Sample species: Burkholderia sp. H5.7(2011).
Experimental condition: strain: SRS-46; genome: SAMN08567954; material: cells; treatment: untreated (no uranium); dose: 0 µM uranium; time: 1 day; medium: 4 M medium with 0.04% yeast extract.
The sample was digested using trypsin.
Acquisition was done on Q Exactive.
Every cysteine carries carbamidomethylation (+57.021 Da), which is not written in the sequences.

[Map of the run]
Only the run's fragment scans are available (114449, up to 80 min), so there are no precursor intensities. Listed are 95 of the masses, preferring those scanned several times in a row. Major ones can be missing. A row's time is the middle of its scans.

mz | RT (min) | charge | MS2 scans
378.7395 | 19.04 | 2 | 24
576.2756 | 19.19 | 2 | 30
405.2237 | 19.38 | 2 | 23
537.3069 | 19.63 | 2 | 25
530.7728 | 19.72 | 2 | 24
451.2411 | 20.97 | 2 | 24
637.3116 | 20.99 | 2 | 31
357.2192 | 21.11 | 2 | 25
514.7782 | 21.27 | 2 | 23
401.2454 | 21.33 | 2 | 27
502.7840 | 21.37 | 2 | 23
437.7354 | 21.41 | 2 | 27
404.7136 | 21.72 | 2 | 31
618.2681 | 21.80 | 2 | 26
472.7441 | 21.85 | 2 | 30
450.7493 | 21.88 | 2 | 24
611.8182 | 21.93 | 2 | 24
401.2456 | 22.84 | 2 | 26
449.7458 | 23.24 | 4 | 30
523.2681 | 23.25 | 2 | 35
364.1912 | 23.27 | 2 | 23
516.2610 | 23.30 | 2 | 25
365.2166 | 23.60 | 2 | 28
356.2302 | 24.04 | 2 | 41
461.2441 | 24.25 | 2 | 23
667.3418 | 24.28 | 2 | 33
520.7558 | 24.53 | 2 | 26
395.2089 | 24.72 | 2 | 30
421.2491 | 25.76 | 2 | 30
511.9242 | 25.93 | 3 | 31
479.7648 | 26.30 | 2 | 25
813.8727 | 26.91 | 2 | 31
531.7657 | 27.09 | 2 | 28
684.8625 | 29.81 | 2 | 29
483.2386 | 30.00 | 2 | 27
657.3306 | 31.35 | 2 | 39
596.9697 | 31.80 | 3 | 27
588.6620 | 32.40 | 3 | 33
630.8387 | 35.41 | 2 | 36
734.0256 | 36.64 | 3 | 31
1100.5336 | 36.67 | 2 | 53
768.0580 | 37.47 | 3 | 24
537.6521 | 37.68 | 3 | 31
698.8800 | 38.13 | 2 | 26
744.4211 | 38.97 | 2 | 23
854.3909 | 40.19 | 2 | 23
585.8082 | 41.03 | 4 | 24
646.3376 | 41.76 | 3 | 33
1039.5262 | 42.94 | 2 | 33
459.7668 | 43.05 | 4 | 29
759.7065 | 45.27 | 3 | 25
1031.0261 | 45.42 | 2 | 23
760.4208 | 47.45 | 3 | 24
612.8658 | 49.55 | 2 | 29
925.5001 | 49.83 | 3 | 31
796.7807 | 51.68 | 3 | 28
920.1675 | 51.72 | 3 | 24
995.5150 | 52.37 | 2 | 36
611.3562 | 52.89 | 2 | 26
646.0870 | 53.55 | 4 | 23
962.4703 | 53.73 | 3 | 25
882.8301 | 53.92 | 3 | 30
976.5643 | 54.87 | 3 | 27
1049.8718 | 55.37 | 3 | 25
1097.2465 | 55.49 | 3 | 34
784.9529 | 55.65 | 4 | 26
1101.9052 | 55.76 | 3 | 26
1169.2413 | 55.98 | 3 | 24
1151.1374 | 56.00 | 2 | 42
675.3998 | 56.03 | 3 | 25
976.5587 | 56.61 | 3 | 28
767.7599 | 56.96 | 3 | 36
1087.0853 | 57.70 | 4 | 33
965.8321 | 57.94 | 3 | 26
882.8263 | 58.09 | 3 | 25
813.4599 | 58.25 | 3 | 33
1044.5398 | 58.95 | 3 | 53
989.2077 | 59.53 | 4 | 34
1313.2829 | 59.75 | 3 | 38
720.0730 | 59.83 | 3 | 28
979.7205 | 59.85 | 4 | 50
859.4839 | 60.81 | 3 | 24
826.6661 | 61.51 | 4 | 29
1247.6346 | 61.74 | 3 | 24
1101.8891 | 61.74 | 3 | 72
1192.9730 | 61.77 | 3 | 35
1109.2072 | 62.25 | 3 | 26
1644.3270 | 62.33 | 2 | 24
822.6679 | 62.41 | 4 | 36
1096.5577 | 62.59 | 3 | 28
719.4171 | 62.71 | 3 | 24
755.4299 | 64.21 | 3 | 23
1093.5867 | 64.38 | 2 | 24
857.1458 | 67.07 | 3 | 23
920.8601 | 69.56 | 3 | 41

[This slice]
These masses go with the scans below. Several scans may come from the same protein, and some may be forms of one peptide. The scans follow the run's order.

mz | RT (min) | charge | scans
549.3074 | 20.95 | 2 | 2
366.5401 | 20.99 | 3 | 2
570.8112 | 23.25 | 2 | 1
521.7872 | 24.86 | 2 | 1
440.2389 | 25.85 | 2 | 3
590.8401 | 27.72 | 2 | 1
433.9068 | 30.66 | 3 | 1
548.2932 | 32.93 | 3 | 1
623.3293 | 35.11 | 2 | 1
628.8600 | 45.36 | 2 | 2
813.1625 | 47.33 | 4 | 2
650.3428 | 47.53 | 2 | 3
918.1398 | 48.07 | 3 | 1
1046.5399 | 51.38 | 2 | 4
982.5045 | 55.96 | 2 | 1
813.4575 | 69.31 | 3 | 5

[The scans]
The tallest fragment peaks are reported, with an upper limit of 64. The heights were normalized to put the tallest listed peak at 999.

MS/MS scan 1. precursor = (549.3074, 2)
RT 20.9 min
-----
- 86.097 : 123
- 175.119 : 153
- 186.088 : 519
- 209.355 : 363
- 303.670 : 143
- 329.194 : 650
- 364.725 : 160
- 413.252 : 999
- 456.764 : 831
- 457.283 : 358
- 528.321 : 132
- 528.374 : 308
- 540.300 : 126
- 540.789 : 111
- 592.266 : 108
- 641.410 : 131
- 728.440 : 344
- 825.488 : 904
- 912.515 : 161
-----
Candidate: ANSPSLAKPGR (confidence 0.99)
Protein: Protein translocase subunit SecY (secY, A0A1R1JBB9, Burkholderia ubonensis)
Labelled peaks:
413.25 y8++
825.49 y8
456.76 y9++
329.19 y3
186.09 b2
457.28 y4
728.44 y7
912.52 y9
364.73 y7++
175.12 y1
528.32 y5
641.41 y6
540.30 prec-H2O++
86.10 Imm-L/I
540.79 prec-NH3++

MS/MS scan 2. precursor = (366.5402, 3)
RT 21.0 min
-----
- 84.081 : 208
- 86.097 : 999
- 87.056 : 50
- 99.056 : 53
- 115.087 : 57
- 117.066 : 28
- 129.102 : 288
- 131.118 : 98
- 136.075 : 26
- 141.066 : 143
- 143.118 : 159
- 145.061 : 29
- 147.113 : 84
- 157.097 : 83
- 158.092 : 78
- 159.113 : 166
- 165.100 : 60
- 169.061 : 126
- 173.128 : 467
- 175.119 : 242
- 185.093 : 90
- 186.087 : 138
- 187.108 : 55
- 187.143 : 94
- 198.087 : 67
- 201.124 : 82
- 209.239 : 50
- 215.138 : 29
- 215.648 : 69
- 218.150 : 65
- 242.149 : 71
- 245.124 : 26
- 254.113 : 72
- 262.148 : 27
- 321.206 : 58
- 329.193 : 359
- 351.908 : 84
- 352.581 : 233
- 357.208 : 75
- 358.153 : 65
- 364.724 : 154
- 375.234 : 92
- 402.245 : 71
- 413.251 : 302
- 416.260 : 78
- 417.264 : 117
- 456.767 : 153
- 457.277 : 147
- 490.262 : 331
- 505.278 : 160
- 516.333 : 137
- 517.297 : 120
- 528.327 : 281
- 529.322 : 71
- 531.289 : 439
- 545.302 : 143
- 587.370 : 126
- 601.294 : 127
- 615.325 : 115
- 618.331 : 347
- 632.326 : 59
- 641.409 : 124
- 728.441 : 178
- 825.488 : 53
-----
Same neutral mass as scan 1, at another charge and at about the same time. Recurring here: scan 1's y3, y5, y6, y7, y7++, y8, y8++ and y9++.
Candidate: ANSPSLAKPGR (confidence 0.99)
Protein: Protein translocase subunit SecY (secY, A0A1R1JBB9, Burkholderia ubonensis)
Labelled peaks:
86.10 Imm-L/I
329.19 y3
413.25 y8++
528.33 y5
175.12 y1
84.08 Imm-K-NH3
728.44 y7
505.28 y10-NH3++
364.72 y7++
456.77 y9++
186.09 b2
169.06 b2-NH3
641.41 y6
158.09 a2
165.10 y3++
321.21 y6++
825.49 y8
87.06 Imm-N
245.12 a3

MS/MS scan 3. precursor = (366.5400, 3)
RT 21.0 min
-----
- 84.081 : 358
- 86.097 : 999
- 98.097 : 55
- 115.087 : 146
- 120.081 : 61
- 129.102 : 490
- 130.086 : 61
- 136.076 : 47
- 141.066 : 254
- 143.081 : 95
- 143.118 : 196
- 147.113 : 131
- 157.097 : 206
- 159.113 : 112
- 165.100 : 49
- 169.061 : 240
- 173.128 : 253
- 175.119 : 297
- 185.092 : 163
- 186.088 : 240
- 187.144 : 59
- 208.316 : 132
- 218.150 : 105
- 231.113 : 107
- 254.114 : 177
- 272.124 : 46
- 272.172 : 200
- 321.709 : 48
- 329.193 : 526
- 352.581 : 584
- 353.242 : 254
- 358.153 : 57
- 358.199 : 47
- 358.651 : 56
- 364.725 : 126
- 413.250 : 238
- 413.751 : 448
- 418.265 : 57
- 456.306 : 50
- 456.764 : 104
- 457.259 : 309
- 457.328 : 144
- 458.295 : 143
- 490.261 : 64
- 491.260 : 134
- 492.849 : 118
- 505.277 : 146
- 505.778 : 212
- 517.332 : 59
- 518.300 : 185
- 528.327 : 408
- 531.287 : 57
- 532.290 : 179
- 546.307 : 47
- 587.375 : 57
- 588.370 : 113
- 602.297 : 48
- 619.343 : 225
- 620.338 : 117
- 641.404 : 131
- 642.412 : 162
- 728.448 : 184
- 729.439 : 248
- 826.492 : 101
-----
The same precursor as scan 2 and at about the same time. Shared peaks include scan 2's y3, y3++, y5, y6, y7, y7++, y8++ and y9++.
Candidate: ANSPSLAKPGR (confidence 0.99)
Protein: Protein translocase subunit SecY (secY, A0A1R1JBB9, Burkholderia ubonensis)
Labelled peaks:
86.10 Imm-L/I
329.19 y3
528.33 y5
84.08 Imm-K-NH3
175.12 y1
169.06 b2-NH3
186.09 b2
413.25 y8++
728.45 y7
254.11 int SPS-H2O
505.28 y10-NH3++
641.40 y6
364.73 y7++
456.76 y9++
165.10 y3++
272.12 int SPS

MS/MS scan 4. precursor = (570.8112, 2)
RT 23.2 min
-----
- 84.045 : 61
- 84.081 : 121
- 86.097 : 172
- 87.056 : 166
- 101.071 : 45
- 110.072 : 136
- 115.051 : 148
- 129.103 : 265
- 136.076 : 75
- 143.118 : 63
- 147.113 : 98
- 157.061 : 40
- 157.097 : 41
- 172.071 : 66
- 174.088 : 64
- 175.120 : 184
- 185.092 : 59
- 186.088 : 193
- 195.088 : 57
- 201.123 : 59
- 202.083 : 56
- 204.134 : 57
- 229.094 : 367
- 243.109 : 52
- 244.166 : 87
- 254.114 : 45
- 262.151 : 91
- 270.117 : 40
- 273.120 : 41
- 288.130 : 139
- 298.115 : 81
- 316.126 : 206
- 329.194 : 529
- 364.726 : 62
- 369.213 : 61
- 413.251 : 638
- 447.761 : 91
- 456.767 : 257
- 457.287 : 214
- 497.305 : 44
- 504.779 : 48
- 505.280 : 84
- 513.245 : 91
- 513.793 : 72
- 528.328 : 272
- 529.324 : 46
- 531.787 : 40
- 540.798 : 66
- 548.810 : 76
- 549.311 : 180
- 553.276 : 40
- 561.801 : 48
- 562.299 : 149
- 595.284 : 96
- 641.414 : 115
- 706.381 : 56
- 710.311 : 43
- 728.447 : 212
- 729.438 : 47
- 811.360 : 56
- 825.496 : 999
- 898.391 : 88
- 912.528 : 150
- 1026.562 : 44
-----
Compared with scan 1, the neutral mass is about 43.01 Da heavier. The peaks in common include scan 1's y5, y6, y7, y7++, y8, y8++, y9 and y9++. Shifted by that mass: scan 1's b2 to 229.09.
Candidate: [Carbamyl]-ANSPSLAKPGR (confidence 0.85)
Protein: Protein translocase subunit SecY (secY, A0A1R1JBB9, Burkholderia ubonensis)
Labelled peaks:
825.50 y8
413.25 y8++
329.19 y3
229.09 b2
528.33 y5
456.77 y9++
457.29 y4
728.45 y7
316.13 b3
175.12 y1
86.10 Imm-L/I
87.06 a1
912.53 y9
562.30 prec-NH3++
115.05 b1
288.13 a3
84.08 Imm-K-NH3
641.41 y6
595.28 b6-H2O
447.76 y9-H2O++
505.28 y10-NH3++
298.12 b3-H2O
513.79 y10++
174.09 int NS-CO
364.73 y7++
369.21 int PSLA
185.09 int SP
201.12 int SL
202.08 int NS
504.78 y10-H2O++
561.80 prec-H2O++
1026.56 y10
157.10 int SP-CO

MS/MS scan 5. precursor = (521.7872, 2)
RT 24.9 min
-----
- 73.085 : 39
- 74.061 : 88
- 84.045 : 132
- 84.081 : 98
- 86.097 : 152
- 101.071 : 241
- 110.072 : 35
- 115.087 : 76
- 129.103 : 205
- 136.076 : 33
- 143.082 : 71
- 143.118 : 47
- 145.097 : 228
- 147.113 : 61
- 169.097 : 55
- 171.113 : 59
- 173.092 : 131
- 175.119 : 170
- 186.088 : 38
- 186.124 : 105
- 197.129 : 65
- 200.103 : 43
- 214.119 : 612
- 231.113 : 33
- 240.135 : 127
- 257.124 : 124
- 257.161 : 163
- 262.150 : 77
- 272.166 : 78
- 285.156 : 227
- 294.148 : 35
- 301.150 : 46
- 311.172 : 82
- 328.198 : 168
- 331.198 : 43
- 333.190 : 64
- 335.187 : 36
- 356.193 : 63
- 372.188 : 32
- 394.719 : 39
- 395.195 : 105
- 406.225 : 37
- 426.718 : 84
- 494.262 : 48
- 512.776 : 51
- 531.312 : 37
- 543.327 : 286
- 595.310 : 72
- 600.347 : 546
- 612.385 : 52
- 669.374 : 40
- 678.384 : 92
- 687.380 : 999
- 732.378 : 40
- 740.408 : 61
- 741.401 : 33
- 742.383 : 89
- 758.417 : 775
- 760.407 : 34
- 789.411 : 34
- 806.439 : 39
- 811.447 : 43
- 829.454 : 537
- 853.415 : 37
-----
Candidate: GGVAASGPLASR (confidence 0.99)
Protein: Dihydroorotase (WK53_13610, A0AAW3N8V6, Burkholderia ubonensis)
Labelled peaks:
687.38 y7
758.42 y8
214.12 b3
600.35 y6
829.45 y9
543.33 y5
285.16 b4
175.12 y1
328.20 a5
257.16 a4
86.10 Imm-L/I
186.12 a3
262.15 y2
115.09 int AA-CO
143.08 int AA
333.19 y3
356.19 b5
740.41 y8-H2O
171.11 int VA
512.78 prec-H2O++
143.12 int VA-CO
811.45 y9-H2O
669.37 y7-H2O
406.23 y9-H2O++
335.19 y7-H2O++
Probably mixed in: TAQFTVTM[Oxidation]K/2 at m/z 521.77, with y1 147.11, b2 173.09, y2 294.15, b3 301.15, y3 395.20, y4 494.26, y5 595.31, y6 742.38

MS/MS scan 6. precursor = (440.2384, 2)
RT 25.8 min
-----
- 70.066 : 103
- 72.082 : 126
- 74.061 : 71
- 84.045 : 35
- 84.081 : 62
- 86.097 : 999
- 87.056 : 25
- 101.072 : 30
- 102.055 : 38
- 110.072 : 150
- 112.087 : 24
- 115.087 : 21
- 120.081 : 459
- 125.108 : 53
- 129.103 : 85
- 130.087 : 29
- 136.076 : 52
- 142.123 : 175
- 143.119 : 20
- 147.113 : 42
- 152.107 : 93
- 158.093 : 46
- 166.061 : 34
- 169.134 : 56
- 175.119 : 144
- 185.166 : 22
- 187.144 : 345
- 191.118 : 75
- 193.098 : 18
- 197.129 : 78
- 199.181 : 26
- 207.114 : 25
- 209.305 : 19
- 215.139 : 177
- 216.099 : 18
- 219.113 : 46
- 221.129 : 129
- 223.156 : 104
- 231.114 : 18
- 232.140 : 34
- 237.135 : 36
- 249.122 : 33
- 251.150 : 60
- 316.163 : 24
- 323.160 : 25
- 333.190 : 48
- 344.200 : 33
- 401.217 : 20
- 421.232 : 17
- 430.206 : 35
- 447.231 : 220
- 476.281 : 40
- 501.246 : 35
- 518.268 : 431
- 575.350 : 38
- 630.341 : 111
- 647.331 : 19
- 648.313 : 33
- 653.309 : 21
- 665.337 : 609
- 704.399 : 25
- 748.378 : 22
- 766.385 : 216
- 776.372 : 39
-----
Candidate: LTFANTGR (confidence 0.99)
Protein: phospholipase C (WJ33_35260, A0A103QX27, Burkholderia ubonensis)
Labelled peaks:
86.10 Imm-L/I
665.34 y6
120.08 Imm-F
518.27 y5
187.14 a2
447.23 y4
766.39 y7
215.14 b2
175.12 y1
221.13 int TF-CO
197.13 b2-H2O
191.12 int FA-CO
74.06 Imm-T
333.19 y3
158.09 y1-NH3
219.11 int FA
430.21 y4-NH3
501.25 y5-NH3
232.14 y2
249.12 int TF
344.20 b3-H2O
648.31 y6-NH3
87.06 Imm-N
316.16 y3-NH3
112.09 Imm-R-NH3
748.38 y7-H2O
647.33 y6-H2O
216.10 int NT
231.11 int TF-H2O

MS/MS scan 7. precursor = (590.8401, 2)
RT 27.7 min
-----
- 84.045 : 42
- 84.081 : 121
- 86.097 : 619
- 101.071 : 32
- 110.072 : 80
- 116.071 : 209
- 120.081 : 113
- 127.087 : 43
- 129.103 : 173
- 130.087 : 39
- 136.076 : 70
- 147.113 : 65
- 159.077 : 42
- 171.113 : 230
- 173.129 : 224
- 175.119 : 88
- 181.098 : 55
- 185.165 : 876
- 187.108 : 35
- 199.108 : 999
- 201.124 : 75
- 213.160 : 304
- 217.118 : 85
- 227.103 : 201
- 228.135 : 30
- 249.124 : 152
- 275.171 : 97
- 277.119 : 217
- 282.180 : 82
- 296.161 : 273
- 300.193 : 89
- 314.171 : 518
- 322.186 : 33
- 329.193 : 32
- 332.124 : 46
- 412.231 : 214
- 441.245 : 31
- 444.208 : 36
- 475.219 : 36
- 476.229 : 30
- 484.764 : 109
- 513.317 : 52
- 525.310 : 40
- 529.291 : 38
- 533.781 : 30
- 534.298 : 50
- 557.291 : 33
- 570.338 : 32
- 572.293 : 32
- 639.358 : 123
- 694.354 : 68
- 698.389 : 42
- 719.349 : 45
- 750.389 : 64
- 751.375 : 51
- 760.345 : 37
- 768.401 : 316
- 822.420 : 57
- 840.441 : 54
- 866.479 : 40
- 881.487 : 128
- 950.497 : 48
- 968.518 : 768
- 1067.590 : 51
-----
Candidate: LVSIENIHGAK (confidence 0.99)
Protein: Bacterial regulatory s, tetR family protein (DM43_22, A0AA88Z383, Burkholderia cepacia)
Labelled peaks:
185.17 a2
968.52 y9
86.10 Imm-L/I
768.40 y7
213.16 b2
412.23 y4
129.10 y1-H2O
881.49 y8
639.36 y6
84.08 Imm-K-NH3
484.76 y9++
275.17 y3
300.19 b3
282.18 b3-H2O
110.07 Imm-H
201.12 y2-NH3
147.11 y1
750.39 y7-H2O
1067.59 y10
751.38 y7-NH3
534.30 y10++
950.50 y9-H2O
84.05 Imm-E-H2O
525.31 y5
130.09 y1-NH3
444.21 int SIEN
187.11 int VS
441.25 y8++
228.14 int NI

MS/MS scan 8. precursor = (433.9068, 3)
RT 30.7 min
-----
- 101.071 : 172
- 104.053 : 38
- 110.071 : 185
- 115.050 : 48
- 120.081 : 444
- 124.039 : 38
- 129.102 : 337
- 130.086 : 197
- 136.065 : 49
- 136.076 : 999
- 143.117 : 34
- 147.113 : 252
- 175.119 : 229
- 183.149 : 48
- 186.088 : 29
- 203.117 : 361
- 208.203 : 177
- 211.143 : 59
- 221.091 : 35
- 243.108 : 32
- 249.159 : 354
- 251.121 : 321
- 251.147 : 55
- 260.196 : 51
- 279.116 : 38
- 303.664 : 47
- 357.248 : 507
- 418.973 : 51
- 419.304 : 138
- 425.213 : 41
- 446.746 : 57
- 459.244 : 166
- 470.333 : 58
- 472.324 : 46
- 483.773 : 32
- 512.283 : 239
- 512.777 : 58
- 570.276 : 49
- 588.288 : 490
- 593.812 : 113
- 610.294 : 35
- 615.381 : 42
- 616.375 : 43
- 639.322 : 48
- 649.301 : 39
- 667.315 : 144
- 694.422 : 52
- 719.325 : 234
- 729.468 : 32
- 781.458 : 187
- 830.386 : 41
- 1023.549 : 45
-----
Candidate: IYGGQSSHLPLK (confidence 0.99)
Protein: Protein translocase subunit SecY (secY, A0A1R1JBB9, Burkholderia ubonensis)
Labelled peaks:
136.08 Imm-Y
357.25 y3
249.16 a2
129.10 y1-H2O
147.11 y1
512.28 y10++
130.09 y1-NH3
781.46 y7
110.07 Imm-H
101.07 Imm-Q
593.81 y11++
211.14 int LP
470.33 y4
446.75 y8-NH3++
251.15 int HL
694.42 y6
260.20 y2
183.15 int LP-CO
115.05 int GG
1023.55 y10
830.39 b8
425.21 int SSHL
221.09 int YG
243.11 int GGQ
483.77 y9++
186.09 int GQ

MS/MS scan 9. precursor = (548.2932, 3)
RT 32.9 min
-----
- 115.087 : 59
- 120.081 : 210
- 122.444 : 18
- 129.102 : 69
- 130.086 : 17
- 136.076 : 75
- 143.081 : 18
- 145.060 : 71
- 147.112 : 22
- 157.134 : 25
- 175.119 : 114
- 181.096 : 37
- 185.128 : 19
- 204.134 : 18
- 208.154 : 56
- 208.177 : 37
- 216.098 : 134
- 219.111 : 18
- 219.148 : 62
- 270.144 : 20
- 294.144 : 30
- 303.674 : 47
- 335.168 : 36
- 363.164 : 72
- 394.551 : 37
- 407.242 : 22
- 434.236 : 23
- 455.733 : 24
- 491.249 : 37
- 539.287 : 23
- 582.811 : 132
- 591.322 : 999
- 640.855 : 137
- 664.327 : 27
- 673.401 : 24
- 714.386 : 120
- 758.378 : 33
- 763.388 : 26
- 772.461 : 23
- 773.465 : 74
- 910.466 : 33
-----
Candidate: SGAFVPGIRPGEQTAR (confidence 0.90)
Protein: Protein translocase subunit SecY (secY, A0A1R1JBB9, Burkholderia ubonensis)
Labelled peaks:
591.32 y11++
120.08 Imm-F
640.86 y12++
216.10 b3
582.81 y11-NH3++
714.39 y13++
175.12 y1
363.16 b4
145.06 b2
335.17 a4
758.38 y7
294.14 y5-NH3++
219.11 int AF

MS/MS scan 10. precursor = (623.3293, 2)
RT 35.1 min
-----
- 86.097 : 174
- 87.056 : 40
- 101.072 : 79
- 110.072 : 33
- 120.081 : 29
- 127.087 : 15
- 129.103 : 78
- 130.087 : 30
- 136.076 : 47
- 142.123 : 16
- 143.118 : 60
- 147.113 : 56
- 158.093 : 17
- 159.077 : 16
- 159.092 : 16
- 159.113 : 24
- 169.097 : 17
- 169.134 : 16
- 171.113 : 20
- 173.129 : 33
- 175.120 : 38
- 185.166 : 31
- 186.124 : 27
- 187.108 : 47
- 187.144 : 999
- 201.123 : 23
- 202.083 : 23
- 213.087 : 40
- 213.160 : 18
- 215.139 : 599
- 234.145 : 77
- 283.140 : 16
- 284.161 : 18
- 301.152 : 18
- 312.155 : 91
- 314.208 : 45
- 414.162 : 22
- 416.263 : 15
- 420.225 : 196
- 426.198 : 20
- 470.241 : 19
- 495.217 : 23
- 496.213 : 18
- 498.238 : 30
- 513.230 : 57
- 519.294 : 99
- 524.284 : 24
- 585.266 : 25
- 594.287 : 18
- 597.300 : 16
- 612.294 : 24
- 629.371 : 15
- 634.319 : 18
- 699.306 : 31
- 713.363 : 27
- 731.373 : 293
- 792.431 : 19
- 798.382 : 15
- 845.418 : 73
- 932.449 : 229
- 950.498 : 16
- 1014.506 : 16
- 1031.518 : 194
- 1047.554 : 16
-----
Candidate: TLVSNPDVWSK (confidence 0.99)
Protein: phospholipase C (WJ33_35260, A0A103QX27, Burkholderia ubonensis)
Labelled peaks:
187.14 a2
215.14 b2
731.37 y6
932.45 y8
420.23 y3
1031.52 y9
86.10 Imm-L/I
519.29 y4
312.16 int PDV
129.10 y1-H2O
234.15 y2
845.42 y7
147.11 y1
187.11 int VS
314.21 b3
87.06 Imm-N
213.09 int PD
185.17 int LV-CO
498.24 int PDVW
130.09 y1-NH3
713.36 y6-H2O
585.27 int PDVWS
159.11 int VS-CO
202.08 int SN
414.16 int SNPD
426.20 int NPDV
634.32 y5
213.16 int LV
301.15 int VSN
169.10 int VS-H2O
283.14 int VSN-H2O
159.09 Imm-W

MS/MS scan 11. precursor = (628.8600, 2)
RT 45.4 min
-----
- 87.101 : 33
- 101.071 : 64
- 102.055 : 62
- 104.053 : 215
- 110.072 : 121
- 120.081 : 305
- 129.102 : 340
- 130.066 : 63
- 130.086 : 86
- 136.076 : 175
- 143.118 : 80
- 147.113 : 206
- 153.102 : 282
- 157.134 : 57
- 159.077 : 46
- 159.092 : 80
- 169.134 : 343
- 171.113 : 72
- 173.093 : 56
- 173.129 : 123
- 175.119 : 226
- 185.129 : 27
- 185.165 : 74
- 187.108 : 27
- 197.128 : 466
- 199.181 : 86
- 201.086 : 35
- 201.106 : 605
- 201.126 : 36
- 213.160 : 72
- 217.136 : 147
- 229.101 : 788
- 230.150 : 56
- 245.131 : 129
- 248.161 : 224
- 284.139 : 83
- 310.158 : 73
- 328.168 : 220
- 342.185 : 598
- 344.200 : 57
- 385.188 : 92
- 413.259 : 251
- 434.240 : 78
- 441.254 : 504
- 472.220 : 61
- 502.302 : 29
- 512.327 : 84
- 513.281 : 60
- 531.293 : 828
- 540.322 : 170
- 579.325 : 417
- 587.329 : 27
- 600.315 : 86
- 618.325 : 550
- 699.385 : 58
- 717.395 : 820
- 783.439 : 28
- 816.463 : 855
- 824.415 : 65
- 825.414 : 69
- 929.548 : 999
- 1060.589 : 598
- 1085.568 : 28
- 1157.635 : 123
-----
Candidate: VPMLVVSPWTK (confidence 0.99)
Protein: phospholipase C (WJ33_35260, A0A103QX27, Burkholderia ubonensis)
Labelled peaks:
929.55 y8
816.46 y7
531.29 y4
717.40 y6
229.10 int PM
201.11 int PM-CO
342.19 int PML
1060.59 y9
618.33 y5
441.25 b4
197.13 b2
579.33 y10++
169.13 a2
129.10 y1-H2O
413.26 a4
248.16 y2
328.17 b3
104.05 Imm-M
147.11 y1
540.32 b5
217.14 int ML-CO
245.13 int ML
1157.64 y10
385.19 int PWT
130.09 y1-NH3
600.32 y5-H2O
512.33 a5
284.14 int PW
159.09 Imm-W
434.24 y3
185.17 int LV-CO
310.16 b3-H2O
213.16 int LV
472.22 int SPWT
513.28 y4-H2O
699.39 y6-H2O
344.20 int MLV
230.15 y2-H2O
187.11 int VS

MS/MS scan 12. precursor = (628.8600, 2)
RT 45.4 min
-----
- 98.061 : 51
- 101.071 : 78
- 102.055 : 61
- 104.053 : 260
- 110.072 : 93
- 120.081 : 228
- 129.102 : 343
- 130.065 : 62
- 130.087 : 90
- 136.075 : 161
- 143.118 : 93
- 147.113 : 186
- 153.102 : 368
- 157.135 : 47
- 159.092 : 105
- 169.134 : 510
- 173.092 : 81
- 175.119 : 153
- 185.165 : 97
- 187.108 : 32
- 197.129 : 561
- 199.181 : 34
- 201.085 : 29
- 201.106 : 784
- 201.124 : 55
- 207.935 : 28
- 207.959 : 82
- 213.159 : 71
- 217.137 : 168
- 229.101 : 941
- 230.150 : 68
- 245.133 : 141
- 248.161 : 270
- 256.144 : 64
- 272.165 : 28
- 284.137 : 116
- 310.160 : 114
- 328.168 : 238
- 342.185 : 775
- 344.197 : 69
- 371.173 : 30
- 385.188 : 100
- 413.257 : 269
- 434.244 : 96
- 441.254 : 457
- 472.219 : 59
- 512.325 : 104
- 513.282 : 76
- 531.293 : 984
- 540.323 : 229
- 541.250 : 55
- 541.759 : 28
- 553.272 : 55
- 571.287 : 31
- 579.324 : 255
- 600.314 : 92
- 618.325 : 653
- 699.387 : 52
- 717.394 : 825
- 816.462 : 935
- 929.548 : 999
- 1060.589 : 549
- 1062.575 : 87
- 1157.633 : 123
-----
The same precursor as scan 11 and at about the same time. Recurring here: that scan's y4, y5, y6, y7, y8, y9, y10 and y10++.
Candidate: VPMLVVSPWTK (confidence 0.99)
Protein: phospholipase C (WJ33_35260, A0A103QX27, Burkholderia ubonensis)
Labelled peaks:
929.55 y8
531.29 y4
229.10 int PM
816.46 y7
717.39 y6
201.11 int PM-CO
342.19 int PML
618.33 y5
197.13 b2
1060.59 y9
169.13 a2
441.25 b4
129.10 y1-H2O
248.16 y2
413.26 a4
104.05 Imm-M
579.32 y10++
328.17 b3
540.32 b5
147.11 y1
217.14 int ML-CO
245.13 int ML
1157.63 y10
284.14 int PW
310.16 b3-H2O
159.09 Imm-W
512.33 a5
385.19 int PWT
185.17 int LV-CO
434.24 y3
600.31 y5-H2O
130.09 y1-NH3
513.28 y4-H2O
213.16 int LV
230.15 y2-H2O
256.14 int PW-CO
472.22 int SPWT
699.39 y6-H2O
187.11 int VS
371.17 int SPW

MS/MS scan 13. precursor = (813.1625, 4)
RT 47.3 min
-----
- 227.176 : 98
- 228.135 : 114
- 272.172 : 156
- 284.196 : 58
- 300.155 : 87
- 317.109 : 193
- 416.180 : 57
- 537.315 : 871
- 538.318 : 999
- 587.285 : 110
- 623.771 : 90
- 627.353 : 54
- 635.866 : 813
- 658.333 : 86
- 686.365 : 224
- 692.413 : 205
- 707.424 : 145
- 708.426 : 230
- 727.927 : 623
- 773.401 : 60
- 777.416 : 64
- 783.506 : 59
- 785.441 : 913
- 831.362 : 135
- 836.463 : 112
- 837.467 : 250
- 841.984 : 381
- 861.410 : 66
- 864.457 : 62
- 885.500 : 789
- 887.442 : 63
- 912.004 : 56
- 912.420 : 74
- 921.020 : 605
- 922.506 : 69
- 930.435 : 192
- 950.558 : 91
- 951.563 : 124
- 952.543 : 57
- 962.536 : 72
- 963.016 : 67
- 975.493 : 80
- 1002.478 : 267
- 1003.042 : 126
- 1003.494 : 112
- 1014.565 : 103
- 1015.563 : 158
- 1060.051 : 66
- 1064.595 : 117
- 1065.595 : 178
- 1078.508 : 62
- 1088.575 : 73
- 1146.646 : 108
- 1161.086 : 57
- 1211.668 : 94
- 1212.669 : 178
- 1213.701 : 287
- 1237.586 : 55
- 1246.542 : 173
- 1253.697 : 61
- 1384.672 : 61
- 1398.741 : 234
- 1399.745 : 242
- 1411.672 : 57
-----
Candidate: EDPRDAFVSNDYASLDALPAGAVVGTSSLRR (confidence 0.90)
Protein: Porphobilinogen deaminase (hemC, A0A8I1AW91, Burkholderia cepacia)
Labelled peaks:
785.44 y16++
635.87 y13++
885.50 y18++
727.93 y15++
921.02 y19++
841.98 y17++
686.37 int PRDAFV
692.41 y14++
317.11 int SND
930.44 b8
1246.54 b11
831.36 b7
228.14 int GAV
623.77 b11++
300.16 int LDA
912.42 b8-H2O
1253.70 y13-NH3
416.18 int VSND
912.00 y19-H2O++
1237.59 b24++
627.35 y13-NH3++
Probably mixed in: LLGEFNLEGIPPAPR/2 at m/z 811.95, with b2 227.18, y2 272.17, b3 284.20, y5 537.32, y7 707.42, y8 836.46

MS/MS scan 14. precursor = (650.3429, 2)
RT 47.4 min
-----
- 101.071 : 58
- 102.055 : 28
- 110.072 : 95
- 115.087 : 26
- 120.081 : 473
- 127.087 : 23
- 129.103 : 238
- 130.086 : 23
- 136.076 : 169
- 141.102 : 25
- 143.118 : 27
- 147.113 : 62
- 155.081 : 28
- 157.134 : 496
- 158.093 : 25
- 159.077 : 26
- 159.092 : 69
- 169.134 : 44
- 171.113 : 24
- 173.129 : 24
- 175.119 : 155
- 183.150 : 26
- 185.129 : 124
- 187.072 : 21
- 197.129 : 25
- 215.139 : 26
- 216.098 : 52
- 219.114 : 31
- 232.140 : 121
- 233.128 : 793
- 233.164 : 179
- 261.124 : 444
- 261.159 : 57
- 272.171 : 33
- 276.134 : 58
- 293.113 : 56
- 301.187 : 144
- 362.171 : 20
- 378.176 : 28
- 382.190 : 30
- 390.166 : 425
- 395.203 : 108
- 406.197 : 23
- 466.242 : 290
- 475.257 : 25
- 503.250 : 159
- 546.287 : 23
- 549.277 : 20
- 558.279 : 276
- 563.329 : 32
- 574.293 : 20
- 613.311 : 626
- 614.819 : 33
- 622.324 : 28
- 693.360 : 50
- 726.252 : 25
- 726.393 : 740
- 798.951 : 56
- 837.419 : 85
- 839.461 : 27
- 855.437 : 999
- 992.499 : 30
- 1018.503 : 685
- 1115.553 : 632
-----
Candidate: ALPYELFAYGR (confidence 0.99)
Protein: phospholipase C (WJ33_35260, A0A103QX27, Burkholderia ubonensis)
Labelled peaks:
855.44 y7
233.13 int PY-CO
726.39 y6
1018.50 y8
1115.55 y9
613.31 y5
157.13 a2
120.08 Imm-F
261.12 int PY
390.17 int PYE
466.24 y4
558.28 y9++
233.16 int LF-CO
136.08 Imm-Y
503.25 int LPYE
175.12 y1
185.13 b2
232.14 y2
395.20 y3
837.42 y7-H2O
261.16 int LF
293.11 int YE
614.82 y10++
219.11 int FA
378.18 y3-NH3
102.06 Imm-E
158.09 y1-NH3
406.20 int YEL
549.28 y9-H2O++
574.29 b5

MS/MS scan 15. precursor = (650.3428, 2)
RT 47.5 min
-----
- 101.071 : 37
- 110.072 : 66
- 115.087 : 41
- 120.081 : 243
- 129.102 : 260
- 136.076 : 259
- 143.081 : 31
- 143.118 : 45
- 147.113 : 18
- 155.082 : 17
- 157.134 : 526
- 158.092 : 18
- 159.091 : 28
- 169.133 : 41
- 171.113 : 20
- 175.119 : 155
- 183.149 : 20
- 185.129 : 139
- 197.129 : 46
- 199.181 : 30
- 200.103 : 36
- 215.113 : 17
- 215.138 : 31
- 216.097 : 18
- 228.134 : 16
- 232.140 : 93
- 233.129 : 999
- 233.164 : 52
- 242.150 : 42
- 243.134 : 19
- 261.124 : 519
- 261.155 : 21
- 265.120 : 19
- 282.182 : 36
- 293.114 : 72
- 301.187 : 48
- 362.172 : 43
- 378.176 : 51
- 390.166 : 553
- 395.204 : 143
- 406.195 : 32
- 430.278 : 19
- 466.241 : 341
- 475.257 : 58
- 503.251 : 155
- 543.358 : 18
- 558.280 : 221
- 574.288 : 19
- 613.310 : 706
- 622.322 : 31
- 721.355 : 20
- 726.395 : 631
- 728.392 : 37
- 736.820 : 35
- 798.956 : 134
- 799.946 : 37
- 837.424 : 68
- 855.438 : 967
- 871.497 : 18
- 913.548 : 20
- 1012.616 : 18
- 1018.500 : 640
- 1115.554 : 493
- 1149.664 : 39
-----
The same precursor as scan 14 and at about the same time. Shared peaks include that scan's y3, y4, y5, y6, y7, y8, y9 and y9++.
Candidate: ALPYELFAYGR (confidence 0.99)
Protein: phospholipase C (WJ33_35260, A0A103QX27, Burkholderia ubonensis)
Labelled peaks:
233.13 int PY-CO
855.44 y7
613.31 y5
1018.50 y8
726.40 y6
390.17 int PYE
157.13 a2
261.12 int PY
1115.55 y9
466.24 y4
136.08 Imm-Y
120.08 Imm-F
558.28 y9++
175.12 y1
503.25 int LPYE
395.20 y3
185.13 b2
232.14 y2
293.11 int YE
837.42 y7-H2O
378.18 y3-NH3
282.18 b3
406.20 int YEL
215.14 int EL-CO
721.36 int PYELFA
265.12 int YE-CO
574.29 b5
243.13 int EL
158.09 y1-NH3
215.11 y2-NH3

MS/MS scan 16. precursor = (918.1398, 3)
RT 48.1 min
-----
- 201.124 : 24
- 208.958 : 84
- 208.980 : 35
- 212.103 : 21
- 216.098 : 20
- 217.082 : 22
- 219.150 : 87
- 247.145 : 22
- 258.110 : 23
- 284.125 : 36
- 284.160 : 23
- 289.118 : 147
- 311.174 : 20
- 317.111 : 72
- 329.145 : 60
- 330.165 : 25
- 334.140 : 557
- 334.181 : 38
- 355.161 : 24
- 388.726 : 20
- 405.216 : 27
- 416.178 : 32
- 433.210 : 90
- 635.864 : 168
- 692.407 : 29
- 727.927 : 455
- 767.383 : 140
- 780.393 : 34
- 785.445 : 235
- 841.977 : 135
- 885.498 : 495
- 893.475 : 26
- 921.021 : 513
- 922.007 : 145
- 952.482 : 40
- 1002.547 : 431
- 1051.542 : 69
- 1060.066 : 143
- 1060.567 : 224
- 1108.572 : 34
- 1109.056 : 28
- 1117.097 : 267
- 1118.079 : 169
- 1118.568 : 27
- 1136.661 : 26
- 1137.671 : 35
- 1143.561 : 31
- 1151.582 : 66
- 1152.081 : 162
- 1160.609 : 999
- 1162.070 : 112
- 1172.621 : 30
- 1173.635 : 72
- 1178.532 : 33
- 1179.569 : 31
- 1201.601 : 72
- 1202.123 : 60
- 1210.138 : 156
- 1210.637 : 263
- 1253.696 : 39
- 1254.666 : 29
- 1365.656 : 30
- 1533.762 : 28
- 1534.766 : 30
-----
Relative to scan 13, this peptide measures about 497.22 Da lighter. The peaks in common include that scan's y13++, y14++, y15++, y16++, y17++, y18++ and y19++. Shifted by that mass: scan 13's b7 to 334.14 (b3 here), b8 to 433.21 (b4 here).
Candidate: DAFVSNDYASLDALPAGAVVGTSSLRR (confidence 0.99)
Protein: Porphobilinogen deaminase (hemC, A0A8I1AW91, Burkholderia cepacia)
Labelled peaks:
1160.61 y23++
334.14 b3
921.02 y19++
885.50 y18++
727.93 y15++
1002.55 y20++
1117.10 y22++
1210.64 y24++ iso1
785.45 y16++
1060.57 y21++ iso1
635.86 y13++
1152.08 y23-NH3++
1210.14 y24++
1060.07 y21++
841.98 y17++
433.21 b4
219.15 int FV-CO
317.11 int SND
1201.60 y24-NH3++
1051.54 y21-NH3++
1151.58 y23-H2O++
1253.70 y13-NH3
1108.57 y22-NH3++
416.18 int VSND
692.41 y14++
405.22 a4
201.12 int SL
247.15 int FV
388.73 y7++

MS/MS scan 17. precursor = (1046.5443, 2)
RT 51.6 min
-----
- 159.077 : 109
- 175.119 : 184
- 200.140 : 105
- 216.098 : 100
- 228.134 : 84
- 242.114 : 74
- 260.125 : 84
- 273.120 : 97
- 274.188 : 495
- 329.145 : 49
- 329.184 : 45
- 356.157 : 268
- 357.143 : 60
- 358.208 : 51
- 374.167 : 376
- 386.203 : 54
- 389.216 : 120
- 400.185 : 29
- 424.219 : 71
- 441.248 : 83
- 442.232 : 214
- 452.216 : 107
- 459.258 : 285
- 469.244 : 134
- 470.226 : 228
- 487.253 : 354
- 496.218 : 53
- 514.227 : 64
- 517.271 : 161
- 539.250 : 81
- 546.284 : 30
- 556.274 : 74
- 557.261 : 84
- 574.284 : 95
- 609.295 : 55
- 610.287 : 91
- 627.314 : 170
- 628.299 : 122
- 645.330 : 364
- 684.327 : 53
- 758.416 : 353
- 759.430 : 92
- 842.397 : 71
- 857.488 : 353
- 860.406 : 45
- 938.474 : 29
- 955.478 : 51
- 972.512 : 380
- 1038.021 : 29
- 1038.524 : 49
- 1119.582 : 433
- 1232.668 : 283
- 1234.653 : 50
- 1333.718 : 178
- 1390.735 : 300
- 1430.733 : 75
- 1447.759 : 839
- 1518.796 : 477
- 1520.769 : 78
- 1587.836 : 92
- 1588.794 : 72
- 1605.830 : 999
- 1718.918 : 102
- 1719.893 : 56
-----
Candidate: unassigned

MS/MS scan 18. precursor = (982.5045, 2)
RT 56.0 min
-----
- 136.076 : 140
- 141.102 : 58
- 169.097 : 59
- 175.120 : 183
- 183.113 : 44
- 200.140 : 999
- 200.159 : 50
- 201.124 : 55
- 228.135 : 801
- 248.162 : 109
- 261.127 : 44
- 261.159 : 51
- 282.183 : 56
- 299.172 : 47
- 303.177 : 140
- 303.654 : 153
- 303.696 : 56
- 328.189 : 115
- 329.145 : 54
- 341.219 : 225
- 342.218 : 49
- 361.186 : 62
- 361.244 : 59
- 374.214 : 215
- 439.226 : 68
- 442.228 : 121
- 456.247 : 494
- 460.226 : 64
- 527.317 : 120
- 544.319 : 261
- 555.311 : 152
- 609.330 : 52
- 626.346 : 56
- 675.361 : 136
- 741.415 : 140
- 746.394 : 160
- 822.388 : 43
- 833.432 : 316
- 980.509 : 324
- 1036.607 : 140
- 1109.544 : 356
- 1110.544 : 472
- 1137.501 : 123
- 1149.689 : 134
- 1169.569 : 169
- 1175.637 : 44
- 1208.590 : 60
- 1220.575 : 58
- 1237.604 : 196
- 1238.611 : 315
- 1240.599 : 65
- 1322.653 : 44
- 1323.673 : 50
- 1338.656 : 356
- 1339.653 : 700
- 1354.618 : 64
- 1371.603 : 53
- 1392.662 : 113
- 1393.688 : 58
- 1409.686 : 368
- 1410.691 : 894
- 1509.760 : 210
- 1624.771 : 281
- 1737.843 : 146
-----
Candidate: NILDVATQEFSAMGLAGAR (confidence 0.99)
Protein: Bacterial regulatory s, tetR family protein (DM43_22, A0AA88Z383, Burkholderia cepacia)
Labelled peaks:
200.14 a2
228.14 b2
456.25 b4
1110.54 y11 iso1
1409.69 y14
1338.66 y13
1109.54 y11
980.51 y10
833.43 y9
544.32 y6
341.22 b3
374.21 y4
1237.60 y12
175.12 y1
746.39 y8
555.31 b5
303.18 y3
675.36 y7
527.32 a5
328.19 int LDV
1392.66 y14-NH3
439.23 b4-NH3
1220.58 y12-NH3
626.35 b6
609.33 b6-NH3
299.17 int GLAG

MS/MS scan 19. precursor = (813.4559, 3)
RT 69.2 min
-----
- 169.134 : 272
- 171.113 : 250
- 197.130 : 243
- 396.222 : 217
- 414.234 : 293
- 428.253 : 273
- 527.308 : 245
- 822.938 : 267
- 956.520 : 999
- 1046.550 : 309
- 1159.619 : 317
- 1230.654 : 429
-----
Candidate: LGLSGVPVAAETIALHTIFELMR (confidence 0.90)
Protein: Dihydroorotase (WK53_13610, A0AAW3N8V6, Burkholderia ubonensis)
Labelled peaks:
956.52 y17++
1230.65 y10
1159.62 y9
1046.55 y8
428.25 b5
169.13 int VP-CO
822.94 y14++
171.11 b2
527.31 b6
197.13 int VP

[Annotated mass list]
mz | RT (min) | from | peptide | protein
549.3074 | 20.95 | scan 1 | ANSPSLAKPGR | secY
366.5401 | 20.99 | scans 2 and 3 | ANSPSLAKPGR | secY
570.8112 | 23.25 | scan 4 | [Carbamyl]-ANSPSLAKPGR | secY
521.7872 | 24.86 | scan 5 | GGVAASGPLASR | Dihydroorotase (A0AAW3N8V6)
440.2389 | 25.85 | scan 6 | LTFANTGR | phospholipase C (A0A103QX27)
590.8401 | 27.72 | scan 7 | LVSIENIHGAK | Bacterial regulatory s, tetR family protein (A0AA88Z383)
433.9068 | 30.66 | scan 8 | IYGGQSSHLPLK | secY
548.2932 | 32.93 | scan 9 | SGAFVPGIRPGEQTAR | secY
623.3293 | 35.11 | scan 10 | TLVSNPDVWSK | phospholipase C (A0A103QX27)
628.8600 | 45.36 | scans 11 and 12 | VPMLVVSPWTK | phospholipase C (A0A103QX27)
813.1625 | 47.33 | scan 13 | EDPRDAFVSNDYASLDALPAGAVVGTSSLRR | hemC
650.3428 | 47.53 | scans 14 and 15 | ALPYELFAYGR | phospholipase C (A0A103QX27)
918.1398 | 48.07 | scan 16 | DAFVSNDYASLDALPAGAVVGTSSLRR | hemC
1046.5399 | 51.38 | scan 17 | unlabelled | -
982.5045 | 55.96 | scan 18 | NILDVATQEFSAMGLAGAR | Bacterial regulatory s, tetR family protein (A0AA88Z383)
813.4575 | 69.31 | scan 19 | LGLSGVPVAAETIALHTIFELMR | Dihydroorotase (A0AAW3N8V6)

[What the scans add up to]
- Scans 1, 2, 3, 4, 8 and 9: 3 peptides of Protein translocase subunit SecY (secY, A0A1R1JBB9, Burkholderia ubonensis). These scans cover residues 2-12, 255-266 and 352-367 of its 449 residues.
- Scans 5 and 19: 2 peptides of Dihydroorotase (WK53_13610, A0AAW3N8V6, Burkholderia ubonensis). These scans cover residues 189-223 of its 424 residues.
- Scans 6, 10, 11, 12, 14 and 15: 4 peptides of phospholipase C (WJ33_35260, A0A103QX27, Burkholderia ubonensis). These scans cover residues 330-340, 397-407, 506-516 and 526-533 of its 720 residues.
- Scans 7 and 18: 2 peptides of Bacterial regulatory s, tetR family protein (DM43_22, A0AA88Z383, Burkholderia cepacia). These scans cover residues 31-49 and 124-134 of its 224 residues.
- Scans 13 and 16: 2 peptides of Porphobilinogen deaminase (hemC, A0A8I1AW91, Burkholderia cepacia). These scans cover residues 115-145 of its 334 residues.